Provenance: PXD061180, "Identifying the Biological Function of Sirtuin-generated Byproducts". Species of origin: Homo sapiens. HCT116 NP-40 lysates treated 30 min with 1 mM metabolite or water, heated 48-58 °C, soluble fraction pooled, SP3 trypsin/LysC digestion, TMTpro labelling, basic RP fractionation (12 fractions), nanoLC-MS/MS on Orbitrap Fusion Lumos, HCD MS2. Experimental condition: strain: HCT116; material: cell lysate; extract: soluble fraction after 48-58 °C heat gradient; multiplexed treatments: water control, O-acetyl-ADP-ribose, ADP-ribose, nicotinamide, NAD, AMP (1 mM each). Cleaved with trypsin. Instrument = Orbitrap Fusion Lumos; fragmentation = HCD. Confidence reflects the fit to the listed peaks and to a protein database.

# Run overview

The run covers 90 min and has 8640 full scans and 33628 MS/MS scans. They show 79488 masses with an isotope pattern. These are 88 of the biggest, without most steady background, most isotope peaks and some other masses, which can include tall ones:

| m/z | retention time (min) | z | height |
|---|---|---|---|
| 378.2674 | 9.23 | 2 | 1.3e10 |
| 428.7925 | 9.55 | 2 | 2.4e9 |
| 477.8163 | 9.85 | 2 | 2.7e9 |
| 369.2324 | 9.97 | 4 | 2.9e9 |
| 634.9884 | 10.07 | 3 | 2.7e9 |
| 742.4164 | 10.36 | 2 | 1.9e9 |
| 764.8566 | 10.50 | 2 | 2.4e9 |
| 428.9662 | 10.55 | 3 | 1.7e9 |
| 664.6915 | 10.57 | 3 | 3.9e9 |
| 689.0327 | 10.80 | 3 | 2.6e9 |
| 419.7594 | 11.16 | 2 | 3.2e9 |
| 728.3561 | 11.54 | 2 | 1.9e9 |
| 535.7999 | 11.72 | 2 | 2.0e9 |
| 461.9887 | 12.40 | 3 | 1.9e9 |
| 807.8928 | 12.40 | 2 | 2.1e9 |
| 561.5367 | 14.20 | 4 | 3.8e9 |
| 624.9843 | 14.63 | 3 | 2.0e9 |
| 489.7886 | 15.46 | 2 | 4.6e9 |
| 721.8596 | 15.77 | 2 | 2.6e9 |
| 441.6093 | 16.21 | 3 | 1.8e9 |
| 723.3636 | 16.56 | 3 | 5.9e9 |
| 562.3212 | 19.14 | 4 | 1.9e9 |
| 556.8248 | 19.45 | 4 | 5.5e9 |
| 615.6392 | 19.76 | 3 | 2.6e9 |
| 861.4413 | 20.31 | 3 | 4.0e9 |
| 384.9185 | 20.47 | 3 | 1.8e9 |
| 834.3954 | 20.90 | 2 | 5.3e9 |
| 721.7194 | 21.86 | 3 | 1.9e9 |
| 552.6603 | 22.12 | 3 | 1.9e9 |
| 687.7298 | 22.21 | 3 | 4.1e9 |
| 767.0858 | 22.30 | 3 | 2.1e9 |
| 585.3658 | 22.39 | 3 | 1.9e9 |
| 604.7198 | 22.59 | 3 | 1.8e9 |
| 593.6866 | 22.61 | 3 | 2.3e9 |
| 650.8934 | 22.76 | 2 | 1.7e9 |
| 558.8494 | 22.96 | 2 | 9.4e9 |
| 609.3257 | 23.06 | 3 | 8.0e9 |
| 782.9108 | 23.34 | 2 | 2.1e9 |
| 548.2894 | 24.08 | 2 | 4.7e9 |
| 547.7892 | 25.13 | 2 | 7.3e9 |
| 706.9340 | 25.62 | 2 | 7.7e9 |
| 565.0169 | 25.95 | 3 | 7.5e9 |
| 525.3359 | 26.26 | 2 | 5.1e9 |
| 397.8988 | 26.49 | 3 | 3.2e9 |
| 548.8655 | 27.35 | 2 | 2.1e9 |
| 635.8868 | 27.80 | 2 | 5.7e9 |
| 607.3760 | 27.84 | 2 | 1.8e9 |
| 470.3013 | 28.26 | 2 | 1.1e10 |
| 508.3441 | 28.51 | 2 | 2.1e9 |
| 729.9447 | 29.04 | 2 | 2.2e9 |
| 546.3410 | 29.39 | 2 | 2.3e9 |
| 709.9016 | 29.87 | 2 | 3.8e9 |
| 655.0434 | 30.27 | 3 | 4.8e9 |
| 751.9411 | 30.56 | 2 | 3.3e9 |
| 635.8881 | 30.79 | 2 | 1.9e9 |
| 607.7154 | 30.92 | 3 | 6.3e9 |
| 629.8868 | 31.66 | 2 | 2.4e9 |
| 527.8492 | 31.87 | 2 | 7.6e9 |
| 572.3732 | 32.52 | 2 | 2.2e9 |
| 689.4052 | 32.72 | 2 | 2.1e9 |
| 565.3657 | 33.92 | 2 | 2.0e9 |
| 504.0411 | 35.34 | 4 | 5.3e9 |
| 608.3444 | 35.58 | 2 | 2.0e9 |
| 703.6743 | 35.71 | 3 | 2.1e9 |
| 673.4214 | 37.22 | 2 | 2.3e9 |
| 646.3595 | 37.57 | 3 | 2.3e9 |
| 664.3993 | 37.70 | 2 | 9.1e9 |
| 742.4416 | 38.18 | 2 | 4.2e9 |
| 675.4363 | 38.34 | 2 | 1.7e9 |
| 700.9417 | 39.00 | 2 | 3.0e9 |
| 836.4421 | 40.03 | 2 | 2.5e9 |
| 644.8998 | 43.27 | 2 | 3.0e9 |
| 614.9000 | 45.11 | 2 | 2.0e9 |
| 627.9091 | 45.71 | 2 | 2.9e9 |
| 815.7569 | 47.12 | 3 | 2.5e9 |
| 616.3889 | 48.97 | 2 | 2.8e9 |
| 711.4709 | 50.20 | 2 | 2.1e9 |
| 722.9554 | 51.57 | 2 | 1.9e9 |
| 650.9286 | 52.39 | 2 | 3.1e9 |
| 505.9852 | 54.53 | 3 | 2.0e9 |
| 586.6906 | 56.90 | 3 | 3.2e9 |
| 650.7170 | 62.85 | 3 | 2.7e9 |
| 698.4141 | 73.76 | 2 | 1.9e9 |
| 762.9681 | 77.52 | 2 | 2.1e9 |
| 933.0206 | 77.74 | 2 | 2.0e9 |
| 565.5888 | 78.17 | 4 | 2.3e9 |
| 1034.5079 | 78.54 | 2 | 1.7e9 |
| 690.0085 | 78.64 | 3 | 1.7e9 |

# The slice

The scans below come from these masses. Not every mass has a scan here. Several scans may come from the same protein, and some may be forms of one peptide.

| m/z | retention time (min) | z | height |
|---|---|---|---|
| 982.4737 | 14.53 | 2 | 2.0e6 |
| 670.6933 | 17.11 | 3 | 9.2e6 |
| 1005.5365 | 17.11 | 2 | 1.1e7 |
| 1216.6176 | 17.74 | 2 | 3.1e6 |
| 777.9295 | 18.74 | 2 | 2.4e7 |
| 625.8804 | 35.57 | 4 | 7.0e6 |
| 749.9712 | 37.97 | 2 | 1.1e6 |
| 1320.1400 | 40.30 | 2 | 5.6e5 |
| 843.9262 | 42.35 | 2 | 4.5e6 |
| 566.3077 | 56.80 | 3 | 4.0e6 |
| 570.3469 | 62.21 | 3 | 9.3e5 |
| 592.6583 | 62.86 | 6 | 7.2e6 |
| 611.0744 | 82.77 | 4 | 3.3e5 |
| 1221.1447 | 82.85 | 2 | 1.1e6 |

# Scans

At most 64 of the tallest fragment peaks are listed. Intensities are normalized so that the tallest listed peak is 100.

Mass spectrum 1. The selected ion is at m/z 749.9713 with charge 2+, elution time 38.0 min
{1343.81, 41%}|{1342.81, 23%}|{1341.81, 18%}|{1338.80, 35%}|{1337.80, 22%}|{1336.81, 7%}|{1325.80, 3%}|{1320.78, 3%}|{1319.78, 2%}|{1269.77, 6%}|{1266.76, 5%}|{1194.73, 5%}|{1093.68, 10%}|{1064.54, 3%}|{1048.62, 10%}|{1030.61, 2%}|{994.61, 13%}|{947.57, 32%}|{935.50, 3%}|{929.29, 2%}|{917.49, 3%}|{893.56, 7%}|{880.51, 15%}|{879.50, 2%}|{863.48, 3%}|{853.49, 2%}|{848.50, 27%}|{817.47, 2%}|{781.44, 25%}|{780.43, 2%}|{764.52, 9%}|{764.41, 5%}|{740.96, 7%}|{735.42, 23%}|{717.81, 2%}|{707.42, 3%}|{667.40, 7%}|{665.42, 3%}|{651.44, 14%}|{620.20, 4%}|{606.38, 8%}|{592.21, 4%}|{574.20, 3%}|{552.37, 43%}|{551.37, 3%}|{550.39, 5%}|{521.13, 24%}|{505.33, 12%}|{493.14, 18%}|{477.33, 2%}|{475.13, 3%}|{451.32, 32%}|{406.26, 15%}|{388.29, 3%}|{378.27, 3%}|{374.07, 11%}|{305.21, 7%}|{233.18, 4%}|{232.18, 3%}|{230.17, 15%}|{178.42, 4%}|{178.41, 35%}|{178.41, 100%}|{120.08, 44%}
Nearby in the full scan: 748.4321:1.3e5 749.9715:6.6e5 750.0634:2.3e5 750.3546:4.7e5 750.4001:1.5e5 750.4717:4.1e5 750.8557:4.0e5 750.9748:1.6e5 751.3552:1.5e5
Best hit: [TMTpro]-TVTELVTK[TMTpro] (99%)
Protein: pre-rRNA 2'-O-ribose RNA methyltransferase FTSJ3 (FTSJ3, Q8IY81)
Peak labels:
{1343.81, 41%} = unassigned|{1342.81, 23%} = unassigned|{1341.81, 18%} = unassigned|{1338.80, 35%} = unassigned|{1337.80, 22%} = unassigned|{1336.81, 7%} = unassigned|{1325.80, 3%} = unassigned|{1320.78, 3%} = unassigned|{1319.78, 2%} = unassigned|{1269.77, 6%} = unassigned|{1266.76, 5%} = unassigned|{1194.73, 5%} = unassigned|{1093.68, 10%} = y7|{1064.54, 3%} = unassigned|{1048.62, 10%} = b7|{1030.61, 2%} = b7-18|{994.61, 13%} = y6|{947.57, 32%} = b6|{935.50, 3%} = unassigned|{929.29, 2%} = unassigned|{917.49, 3%} = unassigned|{893.56, 7%} = y5|{880.51, 15%} = unassigned|{879.50, 2%} = unassigned|{863.48, 3%} = unassigned|{853.49, 2%} = unassigned|{848.50, 27%} = b5|{817.47, 2%} = unassigned|{781.44, 25%} = unassigned|{780.43, 2%} = unassigned|{764.52, 9%} = y4|{764.41, 5%} = unassigned|{740.96, 7%} = precursor-18^2+|{735.42, 23%} = b4|{717.81, 2%} = unassigned|{707.42, 3%} = a4|{667.40, 7%} = unassigned|{665.42, 3%} = unassigned|{651.44, 14%} = y3|{620.20, 4%} = unassigned|{606.38, 8%} = b3|{592.21, 4%} = unassigned|{574.20, 3%} = unassigned|{552.37, 43%} = y2|{551.37, 3%} = unassigned|{550.39, 5%} = unassigned|{521.13, 24%} = unassigned|{505.33, 12%} = b2|{493.14, 18%} = unassigned|{477.33, 2%} = a2|{475.13, 3%} = unassigned|{451.32, 32%} = y1|{406.26, 15%} = b1|{388.29, 3%} = unassigned|{378.27, 3%} = a1|{374.07, 11%} = unassigned|{305.21, 7%} = tag ion|{233.18, 4%} = unassigned|{232.18, 3%} = unassigned|{230.17, 15%} = unassigned|{178.42, 4%} = unassigned|{178.41, 35%} = unassigned|{178.41, 100%} = unassigned|{120.08, 44%} = unassigned

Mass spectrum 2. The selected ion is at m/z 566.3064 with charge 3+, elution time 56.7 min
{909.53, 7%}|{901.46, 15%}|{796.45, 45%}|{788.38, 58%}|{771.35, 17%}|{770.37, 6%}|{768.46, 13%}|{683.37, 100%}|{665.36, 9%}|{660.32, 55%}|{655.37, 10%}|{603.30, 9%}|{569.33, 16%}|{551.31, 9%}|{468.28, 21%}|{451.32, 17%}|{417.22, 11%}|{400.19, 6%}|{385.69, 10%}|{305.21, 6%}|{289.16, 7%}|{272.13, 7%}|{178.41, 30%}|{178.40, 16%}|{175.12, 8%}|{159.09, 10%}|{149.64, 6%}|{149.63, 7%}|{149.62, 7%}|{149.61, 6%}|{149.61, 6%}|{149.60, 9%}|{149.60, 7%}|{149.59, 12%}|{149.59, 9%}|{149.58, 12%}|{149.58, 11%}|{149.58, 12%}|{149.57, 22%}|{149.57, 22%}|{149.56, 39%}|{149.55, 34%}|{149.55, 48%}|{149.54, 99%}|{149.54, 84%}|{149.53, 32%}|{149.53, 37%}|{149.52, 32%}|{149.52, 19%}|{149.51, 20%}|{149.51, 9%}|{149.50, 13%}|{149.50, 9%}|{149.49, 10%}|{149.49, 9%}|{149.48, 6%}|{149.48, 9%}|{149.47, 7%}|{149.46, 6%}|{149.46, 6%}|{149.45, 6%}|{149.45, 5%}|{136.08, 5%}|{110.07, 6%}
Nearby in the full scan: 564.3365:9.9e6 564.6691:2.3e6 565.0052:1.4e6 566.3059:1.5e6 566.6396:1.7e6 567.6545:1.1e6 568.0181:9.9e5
Best hit: [TMTpro]-YTNLLQGWQNR (99%)
Protein: Oxysterol-binding protein-related protein 10 (OSBPL10, Q9BXB5)
Peak labels:
{909.53, 7%} = b5|{901.46, 15%} = y7|{796.45, 45%} = b4|{788.38, 58%} = y6|{771.35, 17%} = y6-17|{770.37, 6%} = unassigned|{768.46, 13%} = a4|{683.37, 100%} = b3|{665.36, 9%} = b3-18|{660.32, 55%} = y5|{655.37, 10%} = a3|{603.30, 9%} = y4|{569.33, 16%} = b2|{551.31, 9%} = b2-18|{468.28, 21%} = b1|{451.32, 17%} = unassigned|{417.22, 11%} = y3|{400.19, 6%} = y3-17|{385.69, 10%} = unassigned|{305.21, 6%} = tag ion|{289.16, 7%} = y2|{272.13, 7%} = y2-17|{178.41, 30%} = unassigned|{178.40, 16%} = unassigned|{175.12, 8%} = y1|{159.09, 10%} = W immonium|{149.64, 6%} = unassigned|{149.63, 7%} = unassigned|{149.62, 7%} = unassigned|{149.61, 6%} = unassigned|{149.61, 6%} = unassigned|{149.60, 9%} = unassigned|{149.60, 7%} = unassigned|{149.59, 12%} = unassigned|{149.59, 9%} = unassigned|{149.58, 12%} = unassigned|{149.58, 11%} = unassigned|{149.58, 12%} = unassigned|{149.57, 22%} = unassigned|{149.57, 22%} = unassigned|{149.56, 39%} = unassigned|{149.55, 34%} = unassigned|{149.55, 48%} = unassigned|{149.54, 99%} = unassigned|{149.54, 84%} = unassigned|{149.53, 32%} = unassigned|{149.53, 37%} = unassigned|{149.52, 32%} = unassigned|{149.52, 19%} = unassigned|{149.51, 20%} = unassigned|{149.51, 9%} = unassigned|{149.50, 13%} = unassigned|{149.50, 9%} = unassigned|{149.49, 10%} = unassigned|{149.49, 9%} = unassigned|{149.48, 6%} = unassigned|{149.48, 9%} = unassigned|{149.47, 7%} = unassigned|{149.46, 6%} = unassigned|{149.46, 6%} = unassigned|{149.45, 6%} = unassigned|{149.45, 5%} = unassigned|{136.08, 5%} = Y immonium|{110.07, 6%} = unassigned

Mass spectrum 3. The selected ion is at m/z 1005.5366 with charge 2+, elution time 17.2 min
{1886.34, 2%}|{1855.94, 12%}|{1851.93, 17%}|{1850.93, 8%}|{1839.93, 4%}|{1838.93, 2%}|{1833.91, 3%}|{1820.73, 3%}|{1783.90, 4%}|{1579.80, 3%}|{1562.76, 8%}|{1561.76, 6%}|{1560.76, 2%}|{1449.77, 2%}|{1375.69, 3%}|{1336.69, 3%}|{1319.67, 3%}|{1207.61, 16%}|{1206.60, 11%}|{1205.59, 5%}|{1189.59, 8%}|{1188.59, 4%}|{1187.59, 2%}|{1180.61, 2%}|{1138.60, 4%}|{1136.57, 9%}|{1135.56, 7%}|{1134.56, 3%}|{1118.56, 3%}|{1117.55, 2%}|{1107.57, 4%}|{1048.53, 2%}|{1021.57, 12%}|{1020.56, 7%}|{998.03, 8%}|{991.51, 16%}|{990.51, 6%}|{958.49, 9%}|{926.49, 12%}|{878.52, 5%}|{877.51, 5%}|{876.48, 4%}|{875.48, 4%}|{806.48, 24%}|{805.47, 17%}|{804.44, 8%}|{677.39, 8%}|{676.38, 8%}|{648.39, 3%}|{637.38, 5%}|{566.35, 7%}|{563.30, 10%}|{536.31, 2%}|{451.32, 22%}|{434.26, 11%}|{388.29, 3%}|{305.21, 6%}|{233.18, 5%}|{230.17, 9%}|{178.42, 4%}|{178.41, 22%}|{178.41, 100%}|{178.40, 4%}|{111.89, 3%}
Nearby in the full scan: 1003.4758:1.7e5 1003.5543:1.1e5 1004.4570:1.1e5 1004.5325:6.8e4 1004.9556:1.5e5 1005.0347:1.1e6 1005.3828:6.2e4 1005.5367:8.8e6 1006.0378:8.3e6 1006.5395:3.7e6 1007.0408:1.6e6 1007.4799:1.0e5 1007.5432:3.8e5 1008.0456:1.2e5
Best hit: [TMTpro]-EELQAN[Deamidated]GSAPAADK[TMTpro] (99%)
Protein: Myristoylated alanine-rich C-kinase substrate (MARCKS, P29966)
Peak labels:
{1886.34, 2%} = unassigned|{1855.94, 12%} = unassigned|{1851.93, 17%} = unassigned|{1850.93, 8%} = unassigned|{1839.93, 4%} = unassigned|{1838.93, 2%} = unassigned|{1833.91, 3%} = unassigned|{1820.73, 3%} = unassigned|{1783.90, 4%} = unassigned|{1579.80, 3%} = unassigned|{1562.76, 8%} = unassigned|{1561.76, 6%} = unassigned|{1560.76, 2%} = unassigned|{1449.77, 2%} = unassigned|{1375.69, 3%} = unassigned|{1336.69, 3%} = unassigned|{1319.67, 3%} = unassigned|{1207.61, 16%} = unassigned|{1206.60, 11%} = unassigned|{1205.59, 5%} = b9|{1189.59, 8%} = unassigned|{1188.59, 4%} = unassigned|{1187.59, 2%} = b9-18|{1180.61, 2%} = unassigned|{1138.60, 4%} = unassigned|{1136.57, 9%} = unassigned|{1135.56, 7%} = unassigned|{1134.56, 3%} = b8|{1118.56, 3%} = y9-17|{1117.55, 2%} = unassigned|{1107.57, 4%} = unassigned|{1048.53, 2%} = unassigned|{1021.57, 12%} = unassigned|{1020.56, 7%} = y8|{998.03, 8%} = unassigned|{991.51, 16%} = unassigned|{990.51, 6%} = b6|{958.49, 9%} = unassigned|{926.49, 12%} = unassigned|{878.52, 5%} = unassigned|{877.51, 5%} = unassigned|{876.48, 4%} = b5 M+1|{875.48, 4%} = b5|{806.48, 24%} = unassigned|{805.47, 17%} = y5|{804.44, 8%} = b4|{677.39, 8%} = unassigned|{676.38, 8%} = b3|{648.39, 3%} = a3|{637.38, 5%} = y3|{566.35, 7%} = y2|{563.30, 10%} = b2|{536.31, 2%} = unassigned|{451.32, 22%} = y1|{434.26, 11%} = b1|{388.29, 3%} = unassigned|{305.21, 6%} = tag ion|{233.18, 5%} = unassigned|{230.17, 9%} = unassigned|{178.42, 4%} = unassigned|{178.41, 22%} = unassigned|{178.41, 100%} = unassigned|{178.40, 4%} = unassigned|{111.89, 3%} = unassigned

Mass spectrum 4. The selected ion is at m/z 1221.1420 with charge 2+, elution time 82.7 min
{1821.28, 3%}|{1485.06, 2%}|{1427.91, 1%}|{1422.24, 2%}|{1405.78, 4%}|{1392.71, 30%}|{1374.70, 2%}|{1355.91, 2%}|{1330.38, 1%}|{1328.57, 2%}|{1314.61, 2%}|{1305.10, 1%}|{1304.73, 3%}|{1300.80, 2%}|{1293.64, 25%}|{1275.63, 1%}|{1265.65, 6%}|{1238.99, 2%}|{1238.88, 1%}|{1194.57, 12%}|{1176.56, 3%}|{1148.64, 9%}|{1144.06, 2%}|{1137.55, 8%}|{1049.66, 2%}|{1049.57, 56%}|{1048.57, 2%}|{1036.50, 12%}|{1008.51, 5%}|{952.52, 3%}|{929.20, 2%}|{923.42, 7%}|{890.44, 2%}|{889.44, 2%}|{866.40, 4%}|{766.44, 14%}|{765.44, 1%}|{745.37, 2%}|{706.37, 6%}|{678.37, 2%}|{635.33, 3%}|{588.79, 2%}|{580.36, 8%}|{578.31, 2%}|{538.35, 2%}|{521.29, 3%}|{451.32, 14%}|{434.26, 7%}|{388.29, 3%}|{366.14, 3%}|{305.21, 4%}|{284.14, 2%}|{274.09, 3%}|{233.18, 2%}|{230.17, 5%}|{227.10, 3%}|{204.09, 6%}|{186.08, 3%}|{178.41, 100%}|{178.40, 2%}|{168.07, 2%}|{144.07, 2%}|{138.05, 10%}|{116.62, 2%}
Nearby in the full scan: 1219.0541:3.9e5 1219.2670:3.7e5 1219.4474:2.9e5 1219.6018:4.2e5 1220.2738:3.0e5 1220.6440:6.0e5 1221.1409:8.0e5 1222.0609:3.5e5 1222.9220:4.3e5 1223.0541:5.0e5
Best hit: [TMTpro]-ESGGAC[Carbamidomethyl]GITGVVPWWEK[TMTpro] (99%)
Protein: G patch domain-containing protein 2 (GPATCH2, Q9NW75)
Peak labels:
{1821.28, 3%} = unassigned|{1485.06, 2%} = unassigned|{1427.91, 1%} = unassigned|{1422.24, 2%} = unassigned|{1405.78, 4%} = y9|{1392.71, 30%} = b12|{1374.70, 2%} = b12-18|{1355.91, 2%} = unassigned|{1330.38, 1%} = unassigned|{1328.57, 2%} = unassigned|{1314.61, 2%} = unassigned|{1305.10, 1%} = unassigned|{1304.73, 3%} = y8|{1300.80, 2%} = unassigned|{1293.64, 25%} = b11|{1275.63, 1%} = b11-18|{1265.65, 6%} = a11|{1238.99, 2%} = unassigned|{1238.88, 1%} = unassigned|{1194.57, 12%} = b10|{1176.56, 3%} = b10-18|{1148.64, 9%} = y6|{1144.06, 2%} = unassigned|{1137.55, 8%} = b9|{1049.66, 2%} = unassigned|{1049.57, 56%} = y5|{1048.57, 2%} = unassigned|{1036.50, 12%} = b8|{1008.51, 5%} = a8|{952.52, 3%} = y4|{929.20, 2%} = unassigned|{923.42, 7%} = b7|{890.44, 2%} = unassigned|{889.44, 2%} = unassigned|{866.40, 4%} = b6|{766.44, 14%} = y3|{765.44, 1%} = unassigned|{745.37, 2%} = unassigned|{706.37, 6%} = b5|{678.37, 2%} = a5|{635.33, 3%} = b4|{588.79, 2%} = unassigned|{580.36, 8%} = y2|{578.31, 2%} = b3|{538.35, 2%} = unassigned|{521.29, 3%} = b2|{451.32, 14%} = y1|{434.26, 7%} = b1|{388.29, 3%} = unassigned|{366.14, 3%} = unassigned|{305.21, 4%} = tag ion|{284.14, 2%} = PW internal|{274.09, 3%} = unassigned|{233.18, 2%} = unassigned|{230.17, 5%} = unassigned|{227.10, 3%} = unassigned|{204.09, 6%} = unassigned|{186.08, 3%} = unassigned|{178.41, 100%} = unassigned|{178.40, 2%} = unassigned|{168.07, 2%} = unassigned|{144.07, 2%} = unassigned|{138.05, 10%} = unassigned|{116.62, 2%} = unassigned

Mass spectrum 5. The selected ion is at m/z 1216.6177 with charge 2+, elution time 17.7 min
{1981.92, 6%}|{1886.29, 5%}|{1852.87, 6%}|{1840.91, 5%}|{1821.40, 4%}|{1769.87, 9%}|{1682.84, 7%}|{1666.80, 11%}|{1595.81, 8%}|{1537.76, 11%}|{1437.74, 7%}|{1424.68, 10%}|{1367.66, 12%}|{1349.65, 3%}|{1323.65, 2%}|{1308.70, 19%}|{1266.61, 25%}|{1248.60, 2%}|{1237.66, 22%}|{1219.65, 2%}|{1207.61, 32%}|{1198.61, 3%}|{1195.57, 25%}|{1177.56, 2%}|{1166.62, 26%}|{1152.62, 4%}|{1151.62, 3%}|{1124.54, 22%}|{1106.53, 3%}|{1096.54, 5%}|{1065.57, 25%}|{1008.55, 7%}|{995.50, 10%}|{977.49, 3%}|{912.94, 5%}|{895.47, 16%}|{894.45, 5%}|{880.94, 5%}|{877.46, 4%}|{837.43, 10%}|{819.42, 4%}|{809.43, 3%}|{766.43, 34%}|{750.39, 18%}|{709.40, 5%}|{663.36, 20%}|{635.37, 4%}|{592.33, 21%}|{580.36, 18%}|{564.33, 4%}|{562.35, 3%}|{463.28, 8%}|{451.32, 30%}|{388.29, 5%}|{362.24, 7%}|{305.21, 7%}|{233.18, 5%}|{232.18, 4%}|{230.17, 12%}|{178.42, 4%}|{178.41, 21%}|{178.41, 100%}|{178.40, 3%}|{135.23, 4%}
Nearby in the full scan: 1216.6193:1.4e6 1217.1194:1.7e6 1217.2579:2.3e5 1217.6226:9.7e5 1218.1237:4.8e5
Best hit: [TMTpro]-GTEASSGTEAATGLEGEEK[TMTpro] (99%)
Protein: pre-rRNA 2'-O-ribose RNA methyltransferase FTSJ3 (FTSJ3, Q8IY81)
Peak labels:
{1981.92, 6%} = b18|{1886.29, 5%} = unassigned|{1852.87, 6%} = b17|{1840.91, 5%} = y16|{1821.40, 4%} = unassigned|{1769.87, 9%} = y15|{1682.84, 7%} = y14|{1666.80, 11%} = b15|{1595.81, 8%} = y13|{1537.76, 11%} = b14|{1437.74, 7%} = y11|{1424.68, 10%} = b13|{1367.66, 12%} = b12|{1349.65, 3%} = b12-18|{1323.65, 2%} = unassigned|{1308.70, 19%} = y10|{1266.61, 25%} = b11|{1248.60, 2%} = b11-18|{1237.66, 22%} = y9|{1219.65, 2%} = y9-18|{1207.61, 32%} = precursor-18^2+|{1198.61, 3%} = unassigned|{1195.57, 25%} = b10|{1177.56, 2%} = b10-18|{1166.62, 26%} = y8|{1152.62, 4%} = unassigned|{1151.62, 3%} = unassigned|{1124.54, 22%} = b9|{1106.53, 3%} = b9-18|{1096.54, 5%} = a9|{1065.57, 25%} = y7|{1008.55, 7%} = y6|{995.50, 10%} = b8|{977.49, 3%} = b8-18|{912.94, 5%} = unassigned|{895.47, 16%} = y5|{894.45, 5%} = b7|{880.94, 5%} = unassigned|{877.46, 4%} = y5-18|{837.43, 10%} = b6|{819.42, 4%} = b6-18|{809.43, 3%} = a6|{766.43, 34%} = y4|{750.39, 18%} = b5|{709.40, 5%} = y3|{663.36, 20%} = b4|{635.37, 4%} = a4|{592.33, 21%} = b3|{580.36, 18%} = y2|{564.33, 4%} = a3|{562.35, 3%} = y2-18|{463.28, 8%} = b2|{451.32, 30%} = y1|{388.29, 5%} = unassigned|{362.24, 7%} = b1|{305.21, 7%} = tag ion|{233.18, 5%} = unassigned|{232.18, 4%} = unassigned|{230.17, 12%} = unassigned|{178.42, 4%} = unassigned|{178.41, 21%} = unassigned|{178.41, 100%} = unassigned|{178.40, 3%} = unassigned|{135.23, 4%} = unassigned

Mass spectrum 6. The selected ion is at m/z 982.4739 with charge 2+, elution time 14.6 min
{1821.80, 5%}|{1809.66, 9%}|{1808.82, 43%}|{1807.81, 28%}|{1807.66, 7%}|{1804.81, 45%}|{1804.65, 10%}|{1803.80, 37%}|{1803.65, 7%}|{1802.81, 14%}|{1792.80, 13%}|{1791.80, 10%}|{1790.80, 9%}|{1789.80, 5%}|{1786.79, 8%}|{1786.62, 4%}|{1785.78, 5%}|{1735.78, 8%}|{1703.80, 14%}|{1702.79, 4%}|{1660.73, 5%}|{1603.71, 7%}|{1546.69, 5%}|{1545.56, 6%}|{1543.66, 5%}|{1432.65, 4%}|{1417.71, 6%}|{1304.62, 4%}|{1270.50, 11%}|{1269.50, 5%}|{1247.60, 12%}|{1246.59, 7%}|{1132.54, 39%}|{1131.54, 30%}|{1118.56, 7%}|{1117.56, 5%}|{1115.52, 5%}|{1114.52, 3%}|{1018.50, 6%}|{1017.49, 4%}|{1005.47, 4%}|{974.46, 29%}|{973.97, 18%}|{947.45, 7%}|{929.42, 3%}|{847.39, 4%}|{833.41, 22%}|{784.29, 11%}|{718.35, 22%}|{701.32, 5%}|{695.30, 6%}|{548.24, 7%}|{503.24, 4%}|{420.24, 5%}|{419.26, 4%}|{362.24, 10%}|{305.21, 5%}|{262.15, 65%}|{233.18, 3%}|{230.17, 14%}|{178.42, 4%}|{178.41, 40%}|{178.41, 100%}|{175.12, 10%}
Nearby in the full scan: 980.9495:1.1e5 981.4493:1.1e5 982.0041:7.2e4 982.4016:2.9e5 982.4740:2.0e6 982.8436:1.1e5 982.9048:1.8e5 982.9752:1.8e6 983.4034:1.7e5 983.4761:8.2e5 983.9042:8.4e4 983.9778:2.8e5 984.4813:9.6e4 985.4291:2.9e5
Best hit: [TMTpro]-GGGGGQDNGLEGLGNDSR (99%)
Protein: U1 small nuclear ribonucleoprotein 70 kDa (SNRNP70, P08621)
Peak labels:
{1821.80, 5%} = unassigned|{1809.66, 9%} = unassigned|{1808.82, 43%} = unassigned|{1807.81, 28%} = unassigned|{1807.66, 7%} = unassigned|{1804.81, 45%} = unassigned|{1804.65, 10%} = unassigned|{1803.80, 37%} = unassigned|{1803.65, 7%} = unassigned|{1802.81, 14%} = unassigned|{1792.80, 13%} = unassigned|{1791.80, 10%} = unassigned|{1790.80, 9%} = unassigned|{1789.80, 5%} = unassigned|{1786.79, 8%} = unassigned|{1786.62, 4%} = unassigned|{1785.78, 5%} = unassigned|{1735.78, 8%} = unassigned|{1703.80, 14%} = unassigned|{1702.79, 4%} = b16|{1660.73, 5%} = unassigned|{1603.71, 7%} = unassigned|{1546.69, 5%} = unassigned|{1545.56, 6%} = unassigned|{1543.66, 5%} = unassigned|{1432.65, 4%} = unassigned|{1417.71, 6%} = unassigned|{1304.62, 4%} = unassigned|{1270.50, 11%} = unassigned|{1269.50, 5%} = unassigned|{1247.60, 12%} = unassigned|{1246.59, 7%} = b11|{1132.54, 39%} = y11 M+1|{1131.54, 30%} = y11|{1118.56, 7%} = b10 M+1|{1117.56, 5%} = b10|{1115.52, 5%} = unassigned|{1114.52, 3%} = y11-17|{1018.50, 6%} = y10 M+1|{1017.49, 4%} = y10|{1005.47, 4%} = unassigned|{974.46, 29%} = unassigned|{973.97, 18%} = unassigned|{947.45, 7%} = b8|{929.42, 3%} = unassigned|{847.39, 4%} = y8|{833.41, 22%} = b7|{784.29, 11%} = unassigned|{718.35, 22%} = y7|{701.32, 5%} = y7-17|{695.30, 6%} = unassigned|{548.24, 7%} = y5|{503.24, 4%} = unassigned|{420.24, 5%} = unassigned|{419.26, 4%} = b2|{362.24, 10%} = b1|{305.21, 5%} = tag ion|{262.15, 65%} = y2|{233.18, 3%} = unassigned|{230.17, 14%} = unassigned|{178.42, 4%} = unassigned|{178.41, 40%} = unassigned|{178.41, 100%} = unassigned|{175.12, 10%} = y1

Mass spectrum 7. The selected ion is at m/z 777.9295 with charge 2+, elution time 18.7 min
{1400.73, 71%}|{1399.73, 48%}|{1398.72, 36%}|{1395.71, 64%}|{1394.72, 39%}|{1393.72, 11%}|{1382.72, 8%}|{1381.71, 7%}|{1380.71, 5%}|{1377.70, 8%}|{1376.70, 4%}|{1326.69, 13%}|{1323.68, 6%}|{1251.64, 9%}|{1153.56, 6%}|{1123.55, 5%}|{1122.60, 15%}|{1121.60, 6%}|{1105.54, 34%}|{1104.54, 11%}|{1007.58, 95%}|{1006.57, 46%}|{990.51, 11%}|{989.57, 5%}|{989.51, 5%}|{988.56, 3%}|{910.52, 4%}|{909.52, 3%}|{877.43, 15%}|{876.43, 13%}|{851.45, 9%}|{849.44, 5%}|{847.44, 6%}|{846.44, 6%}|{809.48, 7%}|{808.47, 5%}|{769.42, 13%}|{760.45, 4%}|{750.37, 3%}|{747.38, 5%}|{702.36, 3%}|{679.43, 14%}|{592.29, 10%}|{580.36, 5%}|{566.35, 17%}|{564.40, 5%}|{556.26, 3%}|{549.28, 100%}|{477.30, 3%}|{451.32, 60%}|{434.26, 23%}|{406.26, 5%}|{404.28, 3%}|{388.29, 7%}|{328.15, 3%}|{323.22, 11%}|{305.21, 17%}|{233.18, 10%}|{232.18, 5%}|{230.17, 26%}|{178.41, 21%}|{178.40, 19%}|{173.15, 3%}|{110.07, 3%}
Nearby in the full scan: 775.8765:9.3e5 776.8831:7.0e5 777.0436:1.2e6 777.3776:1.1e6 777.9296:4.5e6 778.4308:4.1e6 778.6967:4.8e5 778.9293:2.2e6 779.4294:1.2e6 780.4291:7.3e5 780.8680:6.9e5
Best hit: [TMTpro]-EDPTELDK[TMTpro] (99%)
Protein: G patch domain-containing protein 2 (GPATCH2, Q9NW75)
Peak labels:
{1400.73, 71%} = unassigned|{1399.73, 48%} = unassigned|{1398.72, 36%} = unassigned|{1395.71, 64%} = unassigned|{1394.72, 39%} = unassigned|{1393.72, 11%} = unassigned|{1382.72, 8%} = unassigned|{1381.71, 7%} = unassigned|{1380.71, 5%} = unassigned|{1377.70, 8%} = unassigned|{1376.70, 4%} = unassigned|{1326.69, 13%} = unassigned|{1323.68, 6%} = unassigned|{1251.64, 9%} = unassigned|{1153.56, 6%} = unassigned|{1123.55, 5%} = unassigned|{1122.60, 15%} = unassigned|{1121.60, 6%} = y7|{1105.54, 34%} = unassigned|{1104.54, 11%} = b7|{1007.58, 95%} = unassigned|{1006.57, 46%} = y6|{990.51, 11%} = unassigned|{989.57, 5%} = unassigned|{989.51, 5%} = b6|{988.56, 3%} = y6-18|{910.52, 4%} = unassigned|{909.52, 3%} = y5|{877.43, 15%} = b5 M+1|{876.43, 13%} = b5|{851.45, 9%} = unassigned|{849.44, 5%} = unassigned|{847.44, 6%} = unassigned|{846.44, 6%} = unassigned|{809.48, 7%} = unassigned|{808.47, 5%} = y4|{769.42, 13%} = unassigned|{760.45, 4%} = unassigned|{750.37, 3%} = unassigned|{747.38, 5%} = b4|{702.36, 3%} = unassigned|{679.43, 14%} = y3|{592.29, 10%} = unassigned|{580.36, 5%} = unassigned|{566.35, 17%} = y2|{564.40, 5%} = unassigned|{556.26, 3%} = PTELD internal|{549.28, 100%} = b2|{477.30, 3%} = unassigned|{451.32, 60%} = y1|{434.26, 23%} = b1|{406.26, 5%} = a1|{404.28, 3%} = unassigned|{388.29, 7%} = unassigned|{328.15, 3%} = PTE internal|{323.22, 11%} = unassigned|{305.21, 17%} = tag ion|{233.18, 10%} = unassigned|{232.18, 5%} = unassigned|{230.17, 26%} = unassigned|{178.41, 21%} = unassigned|{178.40, 19%} = unassigned|{173.15, 3%} = unassigned|{110.07, 3%} = unassigned

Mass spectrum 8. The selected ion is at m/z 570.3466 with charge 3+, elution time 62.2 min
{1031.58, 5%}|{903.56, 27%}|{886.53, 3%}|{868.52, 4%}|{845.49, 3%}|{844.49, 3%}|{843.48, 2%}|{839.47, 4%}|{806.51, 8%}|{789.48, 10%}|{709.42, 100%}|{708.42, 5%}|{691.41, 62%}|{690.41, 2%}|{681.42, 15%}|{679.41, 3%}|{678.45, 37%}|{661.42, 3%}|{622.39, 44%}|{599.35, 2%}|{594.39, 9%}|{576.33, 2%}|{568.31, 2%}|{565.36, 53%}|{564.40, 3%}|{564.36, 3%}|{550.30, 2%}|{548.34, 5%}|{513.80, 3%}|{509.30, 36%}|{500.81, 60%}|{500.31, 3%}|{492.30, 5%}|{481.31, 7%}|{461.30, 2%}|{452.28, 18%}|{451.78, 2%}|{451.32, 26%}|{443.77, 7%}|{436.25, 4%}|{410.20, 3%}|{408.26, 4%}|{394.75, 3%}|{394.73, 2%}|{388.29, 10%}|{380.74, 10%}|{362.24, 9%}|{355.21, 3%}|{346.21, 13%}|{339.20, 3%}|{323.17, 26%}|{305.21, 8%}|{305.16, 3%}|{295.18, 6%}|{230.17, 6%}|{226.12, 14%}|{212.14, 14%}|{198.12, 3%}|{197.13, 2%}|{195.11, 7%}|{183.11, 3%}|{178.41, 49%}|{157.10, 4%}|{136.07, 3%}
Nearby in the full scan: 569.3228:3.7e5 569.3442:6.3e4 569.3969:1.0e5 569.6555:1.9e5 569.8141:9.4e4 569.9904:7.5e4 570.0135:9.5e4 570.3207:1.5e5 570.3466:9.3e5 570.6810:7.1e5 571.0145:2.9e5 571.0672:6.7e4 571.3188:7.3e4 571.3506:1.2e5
Best hit: [TMTpro]-GFLSPPQLNK[TMTpro] (99%)
Protein: Ectonucleotide pyrophosphatase/phosphodiesterase family member 1 (ENPP1, P22413)
Peak labels:
{1031.58, 5%} = b7|{903.56, 27%} = y5|{886.53, 3%} = y5-17|{868.52, 4%} = unassigned|{845.49, 3%} = unassigned|{844.49, 3%} = unassigned|{843.48, 2%} = unassigned|{839.47, 4%} = unassigned|{806.51, 8%} = y4|{789.48, 10%} = y4-17|{709.42, 100%} = b4|{708.42, 5%} = unassigned|{691.41, 62%} = b4-18|{690.41, 2%} = unassigned|{681.42, 15%} = a4|{679.41, 3%} = unassigned|{678.45, 37%} = y3|{661.42, 3%} = y3-17|{622.39, 44%} = b3|{599.35, 2%} = unassigned|{594.39, 9%} = a3|{576.33, 2%} = unassigned|{568.31, 2%} = unassigned|{565.36, 53%} = y2|{564.40, 3%} = unassigned|{564.36, 3%} = unassigned|{550.30, 2%} = PPQLN internal|{548.34, 5%} = y2-17|{513.80, 3%} = unassigned|{509.30, 36%} = b2|{500.81, 60%} = y6^2+|{500.31, 3%} = unassigned|{492.30, 5%} = y6-17^2+|{481.31, 7%} = a2|{461.30, 2%} = unassigned|{452.28, 18%} = y5^2+|{451.78, 2%} = unassigned|{451.32, 26%} = y1|{443.77, 7%} = y5-17^2+|{436.25, 4%} = PPQL internal|{410.20, 3%} = SPPQ internal|{408.26, 4%} = unassigned|{394.75, 3%} = unassigned|{394.73, 2%} = unassigned|{388.29, 10%} = unassigned|{380.74, 10%} = unassigned|{362.24, 9%} = b1|{355.21, 3%} = unassigned|{346.21, 13%} = unassigned|{339.20, 3%} = PQL internal|{323.17, 26%} = PPQ internal|{305.21, 8%} = tag ion|{305.16, 3%} = unassigned|{295.18, 6%} = unassigned|{230.17, 6%} = unassigned|{226.12, 14%} = PQ internal|{212.14, 14%} = unassigned|{198.12, 3%} = PQ-28 internal|{197.13, 2%} = unassigned|{195.11, 7%} = PP internal|{183.11, 3%} = unassigned|{178.41, 49%} = unassigned|{157.10, 4%} = unassigned|{136.07, 3%} = unassigned

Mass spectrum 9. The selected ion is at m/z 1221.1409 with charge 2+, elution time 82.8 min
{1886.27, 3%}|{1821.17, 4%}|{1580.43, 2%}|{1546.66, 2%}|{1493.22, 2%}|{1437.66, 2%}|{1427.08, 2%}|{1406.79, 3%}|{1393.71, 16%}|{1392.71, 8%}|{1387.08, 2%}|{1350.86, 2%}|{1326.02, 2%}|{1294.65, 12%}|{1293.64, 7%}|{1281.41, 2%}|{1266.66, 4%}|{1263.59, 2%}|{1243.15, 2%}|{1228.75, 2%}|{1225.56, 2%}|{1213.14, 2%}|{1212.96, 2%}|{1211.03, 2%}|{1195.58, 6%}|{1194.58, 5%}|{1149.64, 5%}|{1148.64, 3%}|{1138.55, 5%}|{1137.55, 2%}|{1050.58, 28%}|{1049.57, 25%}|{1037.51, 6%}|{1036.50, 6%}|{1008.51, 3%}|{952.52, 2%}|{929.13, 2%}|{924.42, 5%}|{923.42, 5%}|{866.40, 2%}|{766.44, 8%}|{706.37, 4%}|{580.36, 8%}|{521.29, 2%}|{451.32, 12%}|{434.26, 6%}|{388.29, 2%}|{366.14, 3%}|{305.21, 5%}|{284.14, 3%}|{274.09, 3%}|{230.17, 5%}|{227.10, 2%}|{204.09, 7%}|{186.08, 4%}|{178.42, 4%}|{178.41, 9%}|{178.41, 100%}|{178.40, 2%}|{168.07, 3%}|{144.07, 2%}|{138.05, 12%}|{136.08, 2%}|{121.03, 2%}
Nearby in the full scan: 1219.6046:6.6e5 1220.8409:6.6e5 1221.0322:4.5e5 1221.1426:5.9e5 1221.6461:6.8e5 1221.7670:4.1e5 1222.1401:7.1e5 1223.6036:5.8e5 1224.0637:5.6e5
Same precursor as scan 4 and at about the same time. The peaks in common include scan 4's b11, b12, y1, y2, y3, y4, y5 and y6.
Best hit: [TMTpro]-ESGGAC[Carbamidomethyl]GITGVVPWWEK[TMTpro] (99%)
Protein: G patch domain-containing protein 2 (GPATCH2, Q9NW75)
Peak labels:
{1886.27, 3%} = unassigned|{1821.17, 4%} = unassigned|{1580.43, 2%} = unassigned|{1546.66, 2%} = unassigned|{1493.22, 2%} = unassigned|{1437.66, 2%} = unassigned|{1427.08, 2%} = unassigned|{1406.79, 3%} = unassigned|{1393.71, 16%} = unassigned|{1392.71, 8%} = b12|{1387.08, 2%} = unassigned|{1350.86, 2%} = unassigned|{1326.02, 2%} = unassigned|{1294.65, 12%} = unassigned|{1293.64, 7%} = b11|{1281.41, 2%} = unassigned|{1266.66, 4%} = unassigned|{1263.59, 2%} = unassigned|{1243.15, 2%} = unassigned|{1228.75, 2%} = unassigned|{1225.56, 2%} = unassigned|{1213.14, 2%} = unassigned|{1212.96, 2%} = unassigned|{1211.03, 2%} = unassigned|{1195.58, 6%} = b10 M+1|{1194.58, 5%} = b10|{1149.64, 5%} = y6 M+1|{1148.64, 3%} = y6|{1138.55, 5%} = unassigned|{1137.55, 2%} = b9|{1050.58, 28%} = y5 M+1|{1049.57, 25%} = y5|{1037.51, 6%} = b8 M+1|{1036.50, 6%} = b8|{1008.51, 3%} = a8|{952.52, 2%} = y4|{929.13, 2%} = unassigned|{924.42, 5%} = b7 M+1|{923.42, 5%} = b7|{866.40, 2%} = b6|{766.44, 8%} = y3|{706.37, 4%} = b5|{580.36, 8%} = y2|{521.29, 2%} = b2|{451.32, 12%} = y1|{434.26, 6%} = b1|{388.29, 2%} = unassigned|{366.14, 3%} = unassigned|{305.21, 5%} = tag ion|{284.14, 3%} = unassigned|{274.09, 3%} = unassigned|{230.17, 5%} = unassigned|{227.10, 2%} = unassigned|{204.09, 7%} = unassigned|{186.08, 4%} = unassigned|{178.42, 4%} = unassigned|{178.41, 9%} = unassigned|{178.41, 100%} = unassigned|{178.40, 2%} = unassigned|{168.07, 3%} = unassigned|{144.07, 2%} = unassigned|{138.05, 12%} = unassigned|{136.08, 2%} = unassigned|{121.03, 2%} = unassigned

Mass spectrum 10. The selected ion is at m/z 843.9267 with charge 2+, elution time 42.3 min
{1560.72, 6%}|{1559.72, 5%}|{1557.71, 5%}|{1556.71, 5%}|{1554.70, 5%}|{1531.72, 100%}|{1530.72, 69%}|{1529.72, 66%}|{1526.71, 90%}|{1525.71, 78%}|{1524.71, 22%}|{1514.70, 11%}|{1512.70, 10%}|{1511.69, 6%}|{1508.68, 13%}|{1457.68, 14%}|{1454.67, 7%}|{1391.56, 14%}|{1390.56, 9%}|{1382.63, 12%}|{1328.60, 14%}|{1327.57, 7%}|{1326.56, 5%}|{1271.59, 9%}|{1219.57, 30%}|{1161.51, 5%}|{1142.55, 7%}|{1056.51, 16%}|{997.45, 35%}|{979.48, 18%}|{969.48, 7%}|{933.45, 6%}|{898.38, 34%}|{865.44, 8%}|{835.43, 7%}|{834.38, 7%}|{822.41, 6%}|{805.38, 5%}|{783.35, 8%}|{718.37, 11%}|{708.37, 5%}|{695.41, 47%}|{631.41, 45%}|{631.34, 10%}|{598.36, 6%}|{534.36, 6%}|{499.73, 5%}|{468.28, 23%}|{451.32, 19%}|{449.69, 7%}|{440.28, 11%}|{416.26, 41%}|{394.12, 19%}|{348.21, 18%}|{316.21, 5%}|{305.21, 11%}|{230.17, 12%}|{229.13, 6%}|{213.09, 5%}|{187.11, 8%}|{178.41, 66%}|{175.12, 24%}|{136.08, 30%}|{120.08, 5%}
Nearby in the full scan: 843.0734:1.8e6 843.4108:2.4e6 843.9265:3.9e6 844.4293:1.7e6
Best hit: [TMTpro]-YYSFNYEGIAR (99%)
Protein: Ectonucleotide pyrophosphatase/phosphodiesterase family member 1 (ENPP1, P22413)
Peak labels:
{1560.72, 6%} = unassigned|{1559.72, 5%} = unassigned|{1557.71, 5%} = unassigned|{1556.71, 5%} = unassigned|{1554.70, 5%} = unassigned|{1531.72, 100%} = unassigned|{1530.72, 69%} = unassigned|{1529.72, 66%} = unassigned|{1526.71, 90%} = unassigned|{1525.71, 78%} = unassigned|{1524.71, 22%} = unassigned|{1514.70, 11%} = unassigned|{1512.70, 10%} = unassigned|{1511.69, 6%} = unassigned|{1508.68, 13%} = unassigned|{1457.68, 14%} = unassigned|{1454.67, 7%} = unassigned|{1391.56, 14%} = unassigned|{1390.56, 9%} = unassigned|{1382.63, 12%} = unassigned|{1328.60, 14%} = b8|{1327.57, 7%} = unassigned|{1326.56, 5%} = unassigned|{1271.59, 9%} = b7|{1219.57, 30%} = y10|{1161.51, 5%} = unassigned|{1142.55, 7%} = b6|{1056.51, 16%} = y9|{997.45, 35%} = unassigned|{979.48, 18%} = b5|{969.48, 7%} = y8|{933.45, 6%} = unassigned|{898.38, 34%} = unassigned|{865.44, 8%} = b4|{835.43, 7%} = unassigned|{834.38, 7%} = unassigned|{822.41, 6%} = y7|{805.38, 5%} = y7-17|{783.35, 8%} = unassigned|{718.37, 11%} = b3|{708.37, 5%} = y6|{695.41, 47%} = unassigned|{631.41, 45%} = unassigned|{631.34, 10%} = b2|{598.36, 6%} = unassigned|{534.36, 6%} = unassigned|{499.73, 5%} = unassigned|{468.28, 23%} = b1|{451.32, 19%} = unassigned|{449.69, 7%} = unassigned|{440.28, 11%} = a1|{416.26, 41%} = y4|{394.12, 19%} = unassigned|{348.21, 18%} = unassigned|{316.21, 5%} = unassigned|{305.21, 11%} = tag ion|{230.17, 12%} = unassigned|{229.13, 6%} = y2-17|{213.09, 5%} = unassigned|{187.11, 8%} = unassigned|{178.41, 66%} = unassigned|{175.12, 24%} = y1|{136.08, 30%} = Y immonium|{120.08, 5%} = F immonium
Likely also present: [TMTpro]-M[Oxidation]DSEDVYDDVETIPM[Oxidation]K[TMTpro] [z=3] - y1 451.32, y2 598.36, y3 695.41, b4 783.35, b5 898.38, b6 997.45, b9 1390.56

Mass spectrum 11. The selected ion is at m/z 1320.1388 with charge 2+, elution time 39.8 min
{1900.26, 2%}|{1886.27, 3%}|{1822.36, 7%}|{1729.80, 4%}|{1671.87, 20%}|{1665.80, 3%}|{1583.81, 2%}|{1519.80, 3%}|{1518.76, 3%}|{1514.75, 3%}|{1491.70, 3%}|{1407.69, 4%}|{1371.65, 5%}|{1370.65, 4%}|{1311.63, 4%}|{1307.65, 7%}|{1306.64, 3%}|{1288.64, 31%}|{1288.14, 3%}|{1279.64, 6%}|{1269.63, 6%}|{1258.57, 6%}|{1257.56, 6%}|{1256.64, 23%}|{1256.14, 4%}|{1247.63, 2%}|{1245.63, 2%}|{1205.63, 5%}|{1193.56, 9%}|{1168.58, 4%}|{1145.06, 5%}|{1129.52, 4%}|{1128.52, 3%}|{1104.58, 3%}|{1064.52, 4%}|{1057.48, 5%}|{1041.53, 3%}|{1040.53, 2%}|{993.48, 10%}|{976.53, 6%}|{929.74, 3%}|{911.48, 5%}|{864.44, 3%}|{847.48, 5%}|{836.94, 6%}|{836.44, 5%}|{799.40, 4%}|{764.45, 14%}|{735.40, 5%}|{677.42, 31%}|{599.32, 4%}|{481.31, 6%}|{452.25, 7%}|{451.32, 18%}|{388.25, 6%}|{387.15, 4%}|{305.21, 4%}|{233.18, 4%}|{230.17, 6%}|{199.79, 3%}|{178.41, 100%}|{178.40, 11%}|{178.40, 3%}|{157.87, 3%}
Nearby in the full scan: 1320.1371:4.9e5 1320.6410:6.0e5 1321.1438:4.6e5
Best hit: [TMTpro]-M[Oxidation]FAEEEAELTQEM[Oxidation]SPEK[TMTpro] (99%)
Protein: Nucleotide exchange factor SIL1 (SIL1, Q9H173)
Peak labels:
{1900.26, 2%} = unassigned|{1886.27, 3%} = unassigned|{1822.36, 7%} = unassigned|{1729.80, 4%} = unassigned|{1671.87, 20%} = unassigned|{1665.80, 3%} = unassigned|{1583.81, 2%} = unassigned|{1519.80, 3%} = unassigned|{1518.76, 3%} = unassigned|{1514.75, 3%} = unassigned|{1491.70, 3%} = unassigned|{1407.69, 4%} = b10-64|{1371.65, 5%} = b9 M+1|{1370.65, 4%} = b9|{1311.63, 4%} = precursor-17^2+|{1307.65, 7%} = unassigned|{1306.64, 3%} = b9-64|{1288.64, 31%} = unassigned|{1288.14, 3%} = precursor-64^2+|{1279.64, 6%} = unassigned|{1269.63, 6%} = y8|{1258.57, 6%} = b8 M+1|{1257.56, 6%} = b8|{1256.64, 23%} = unassigned|{1256.14, 4%} = unassigned|{1247.63, 2%} = unassigned|{1245.63, 2%} = unassigned|{1205.63, 5%} = y8-64|{1193.56, 9%} = b8-64|{1168.58, 4%} = y7|{1145.06, 5%} = unassigned|{1129.52, 4%} = b7 M+1|{1128.52, 3%} = b7|{1104.58, 3%} = y7-64|{1064.52, 4%} = b7-64|{1057.48, 5%} = b6|{1041.53, 3%} = y6 M+1|{1040.53, 2%} = y6|{993.48, 10%} = b6-64|{976.53, 6%} = y6-64|{929.74, 3%} = unassigned|{911.48, 5%} = y5|{864.44, 3%} = b5-64|{847.48, 5%} = y5-64|{836.94, 6%} = unassigned|{836.44, 5%} = unassigned|{799.40, 4%} = b4|{764.45, 14%} = y4|{735.40, 5%} = b4-64|{677.42, 31%} = y3|{599.32, 4%} = b2|{481.31, 6%} = unassigned|{452.25, 7%} = b1|{451.32, 18%} = y1|{388.25, 6%} = unassigned|{387.15, 4%} = unassigned|{305.21, 4%} = tag ion|{233.18, 4%} = unassigned|{230.17, 6%} = unassigned|{199.79, 3%} = unassigned|{178.41, 100%} = unassigned|{178.40, 11%} = unassigned|{178.40, 3%} = unassigned|{157.87, 3%} = unassigned

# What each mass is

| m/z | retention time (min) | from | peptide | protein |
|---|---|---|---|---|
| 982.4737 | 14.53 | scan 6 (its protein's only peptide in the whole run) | [TMTpro]-GGGGGQDNGLEGLGNDSR | SNRNP70 (rests on one peptide) |
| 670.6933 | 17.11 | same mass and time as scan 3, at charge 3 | [TMTpro]-EELQAN[Deamidated]GSAPAADK[TMTpro] | MARCKS |
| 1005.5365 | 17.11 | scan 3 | [TMTpro]-EELQAN[Deamidated]GSAPAADK[TMTpro] | MARCKS |
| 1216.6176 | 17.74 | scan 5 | [TMTpro]-GTEASSGTEAATGLEGEEK[TMTpro] | FTSJ3 |
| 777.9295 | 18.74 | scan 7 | [TMTpro]-EDPTELDK[TMTpro] | GPATCH2 |
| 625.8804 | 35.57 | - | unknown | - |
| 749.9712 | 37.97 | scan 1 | [TMTpro]-TVTELVTK[TMTpro] | FTSJ3 |
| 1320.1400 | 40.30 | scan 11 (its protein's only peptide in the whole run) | [TMTpro]-M[Oxidation]FAEEEAELTQEM[Oxidation]SPEK[TMTpro] | SIL1 (rests on one peptide) |
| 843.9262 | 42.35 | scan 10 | [TMTpro]-YYSFNYEGIAR | ENPP1 |
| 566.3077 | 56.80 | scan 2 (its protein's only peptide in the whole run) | [TMTpro]-YTNLLQGWQNR | OSBPL10 (rests on one peptide) |
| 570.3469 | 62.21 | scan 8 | [TMTpro]-GFLSPPQLNK[TMTpro] | ENPP1 |
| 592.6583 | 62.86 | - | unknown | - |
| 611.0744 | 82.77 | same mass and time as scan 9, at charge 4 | [TMTpro]-ESGGAC[Carbamidomethyl]GITGVVPWWEK[TMTpro] | GPATCH2 |
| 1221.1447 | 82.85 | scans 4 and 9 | [TMTpro]-ESGGAC[Carbamidomethyl]GITGVVPWWEK[TMTpro] | GPATCH2 |

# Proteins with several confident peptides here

- Scans 1 and 5: 2 peptides of pre-rRNA 2'-O-ribose RNA methyltransferase FTSJ3 (FTSJ3, Q8IY81). These scans cover residues 226-233 and 594-612 of its 847 residues.
- Scans 4, 7 and 9: 2 peptides of G patch domain-containing protein 2 (GPATCH2, Q9NW75). These scans cover residues 291-315 of its 528 residues.
- Scans 8 and 10: 2 peptides of Ectonucleotide pyrophosphatase/phosphodiesterase family member 1 (ENPP1, P22413). These scans cover residues 466-476 and 738-747 of its 925 residues.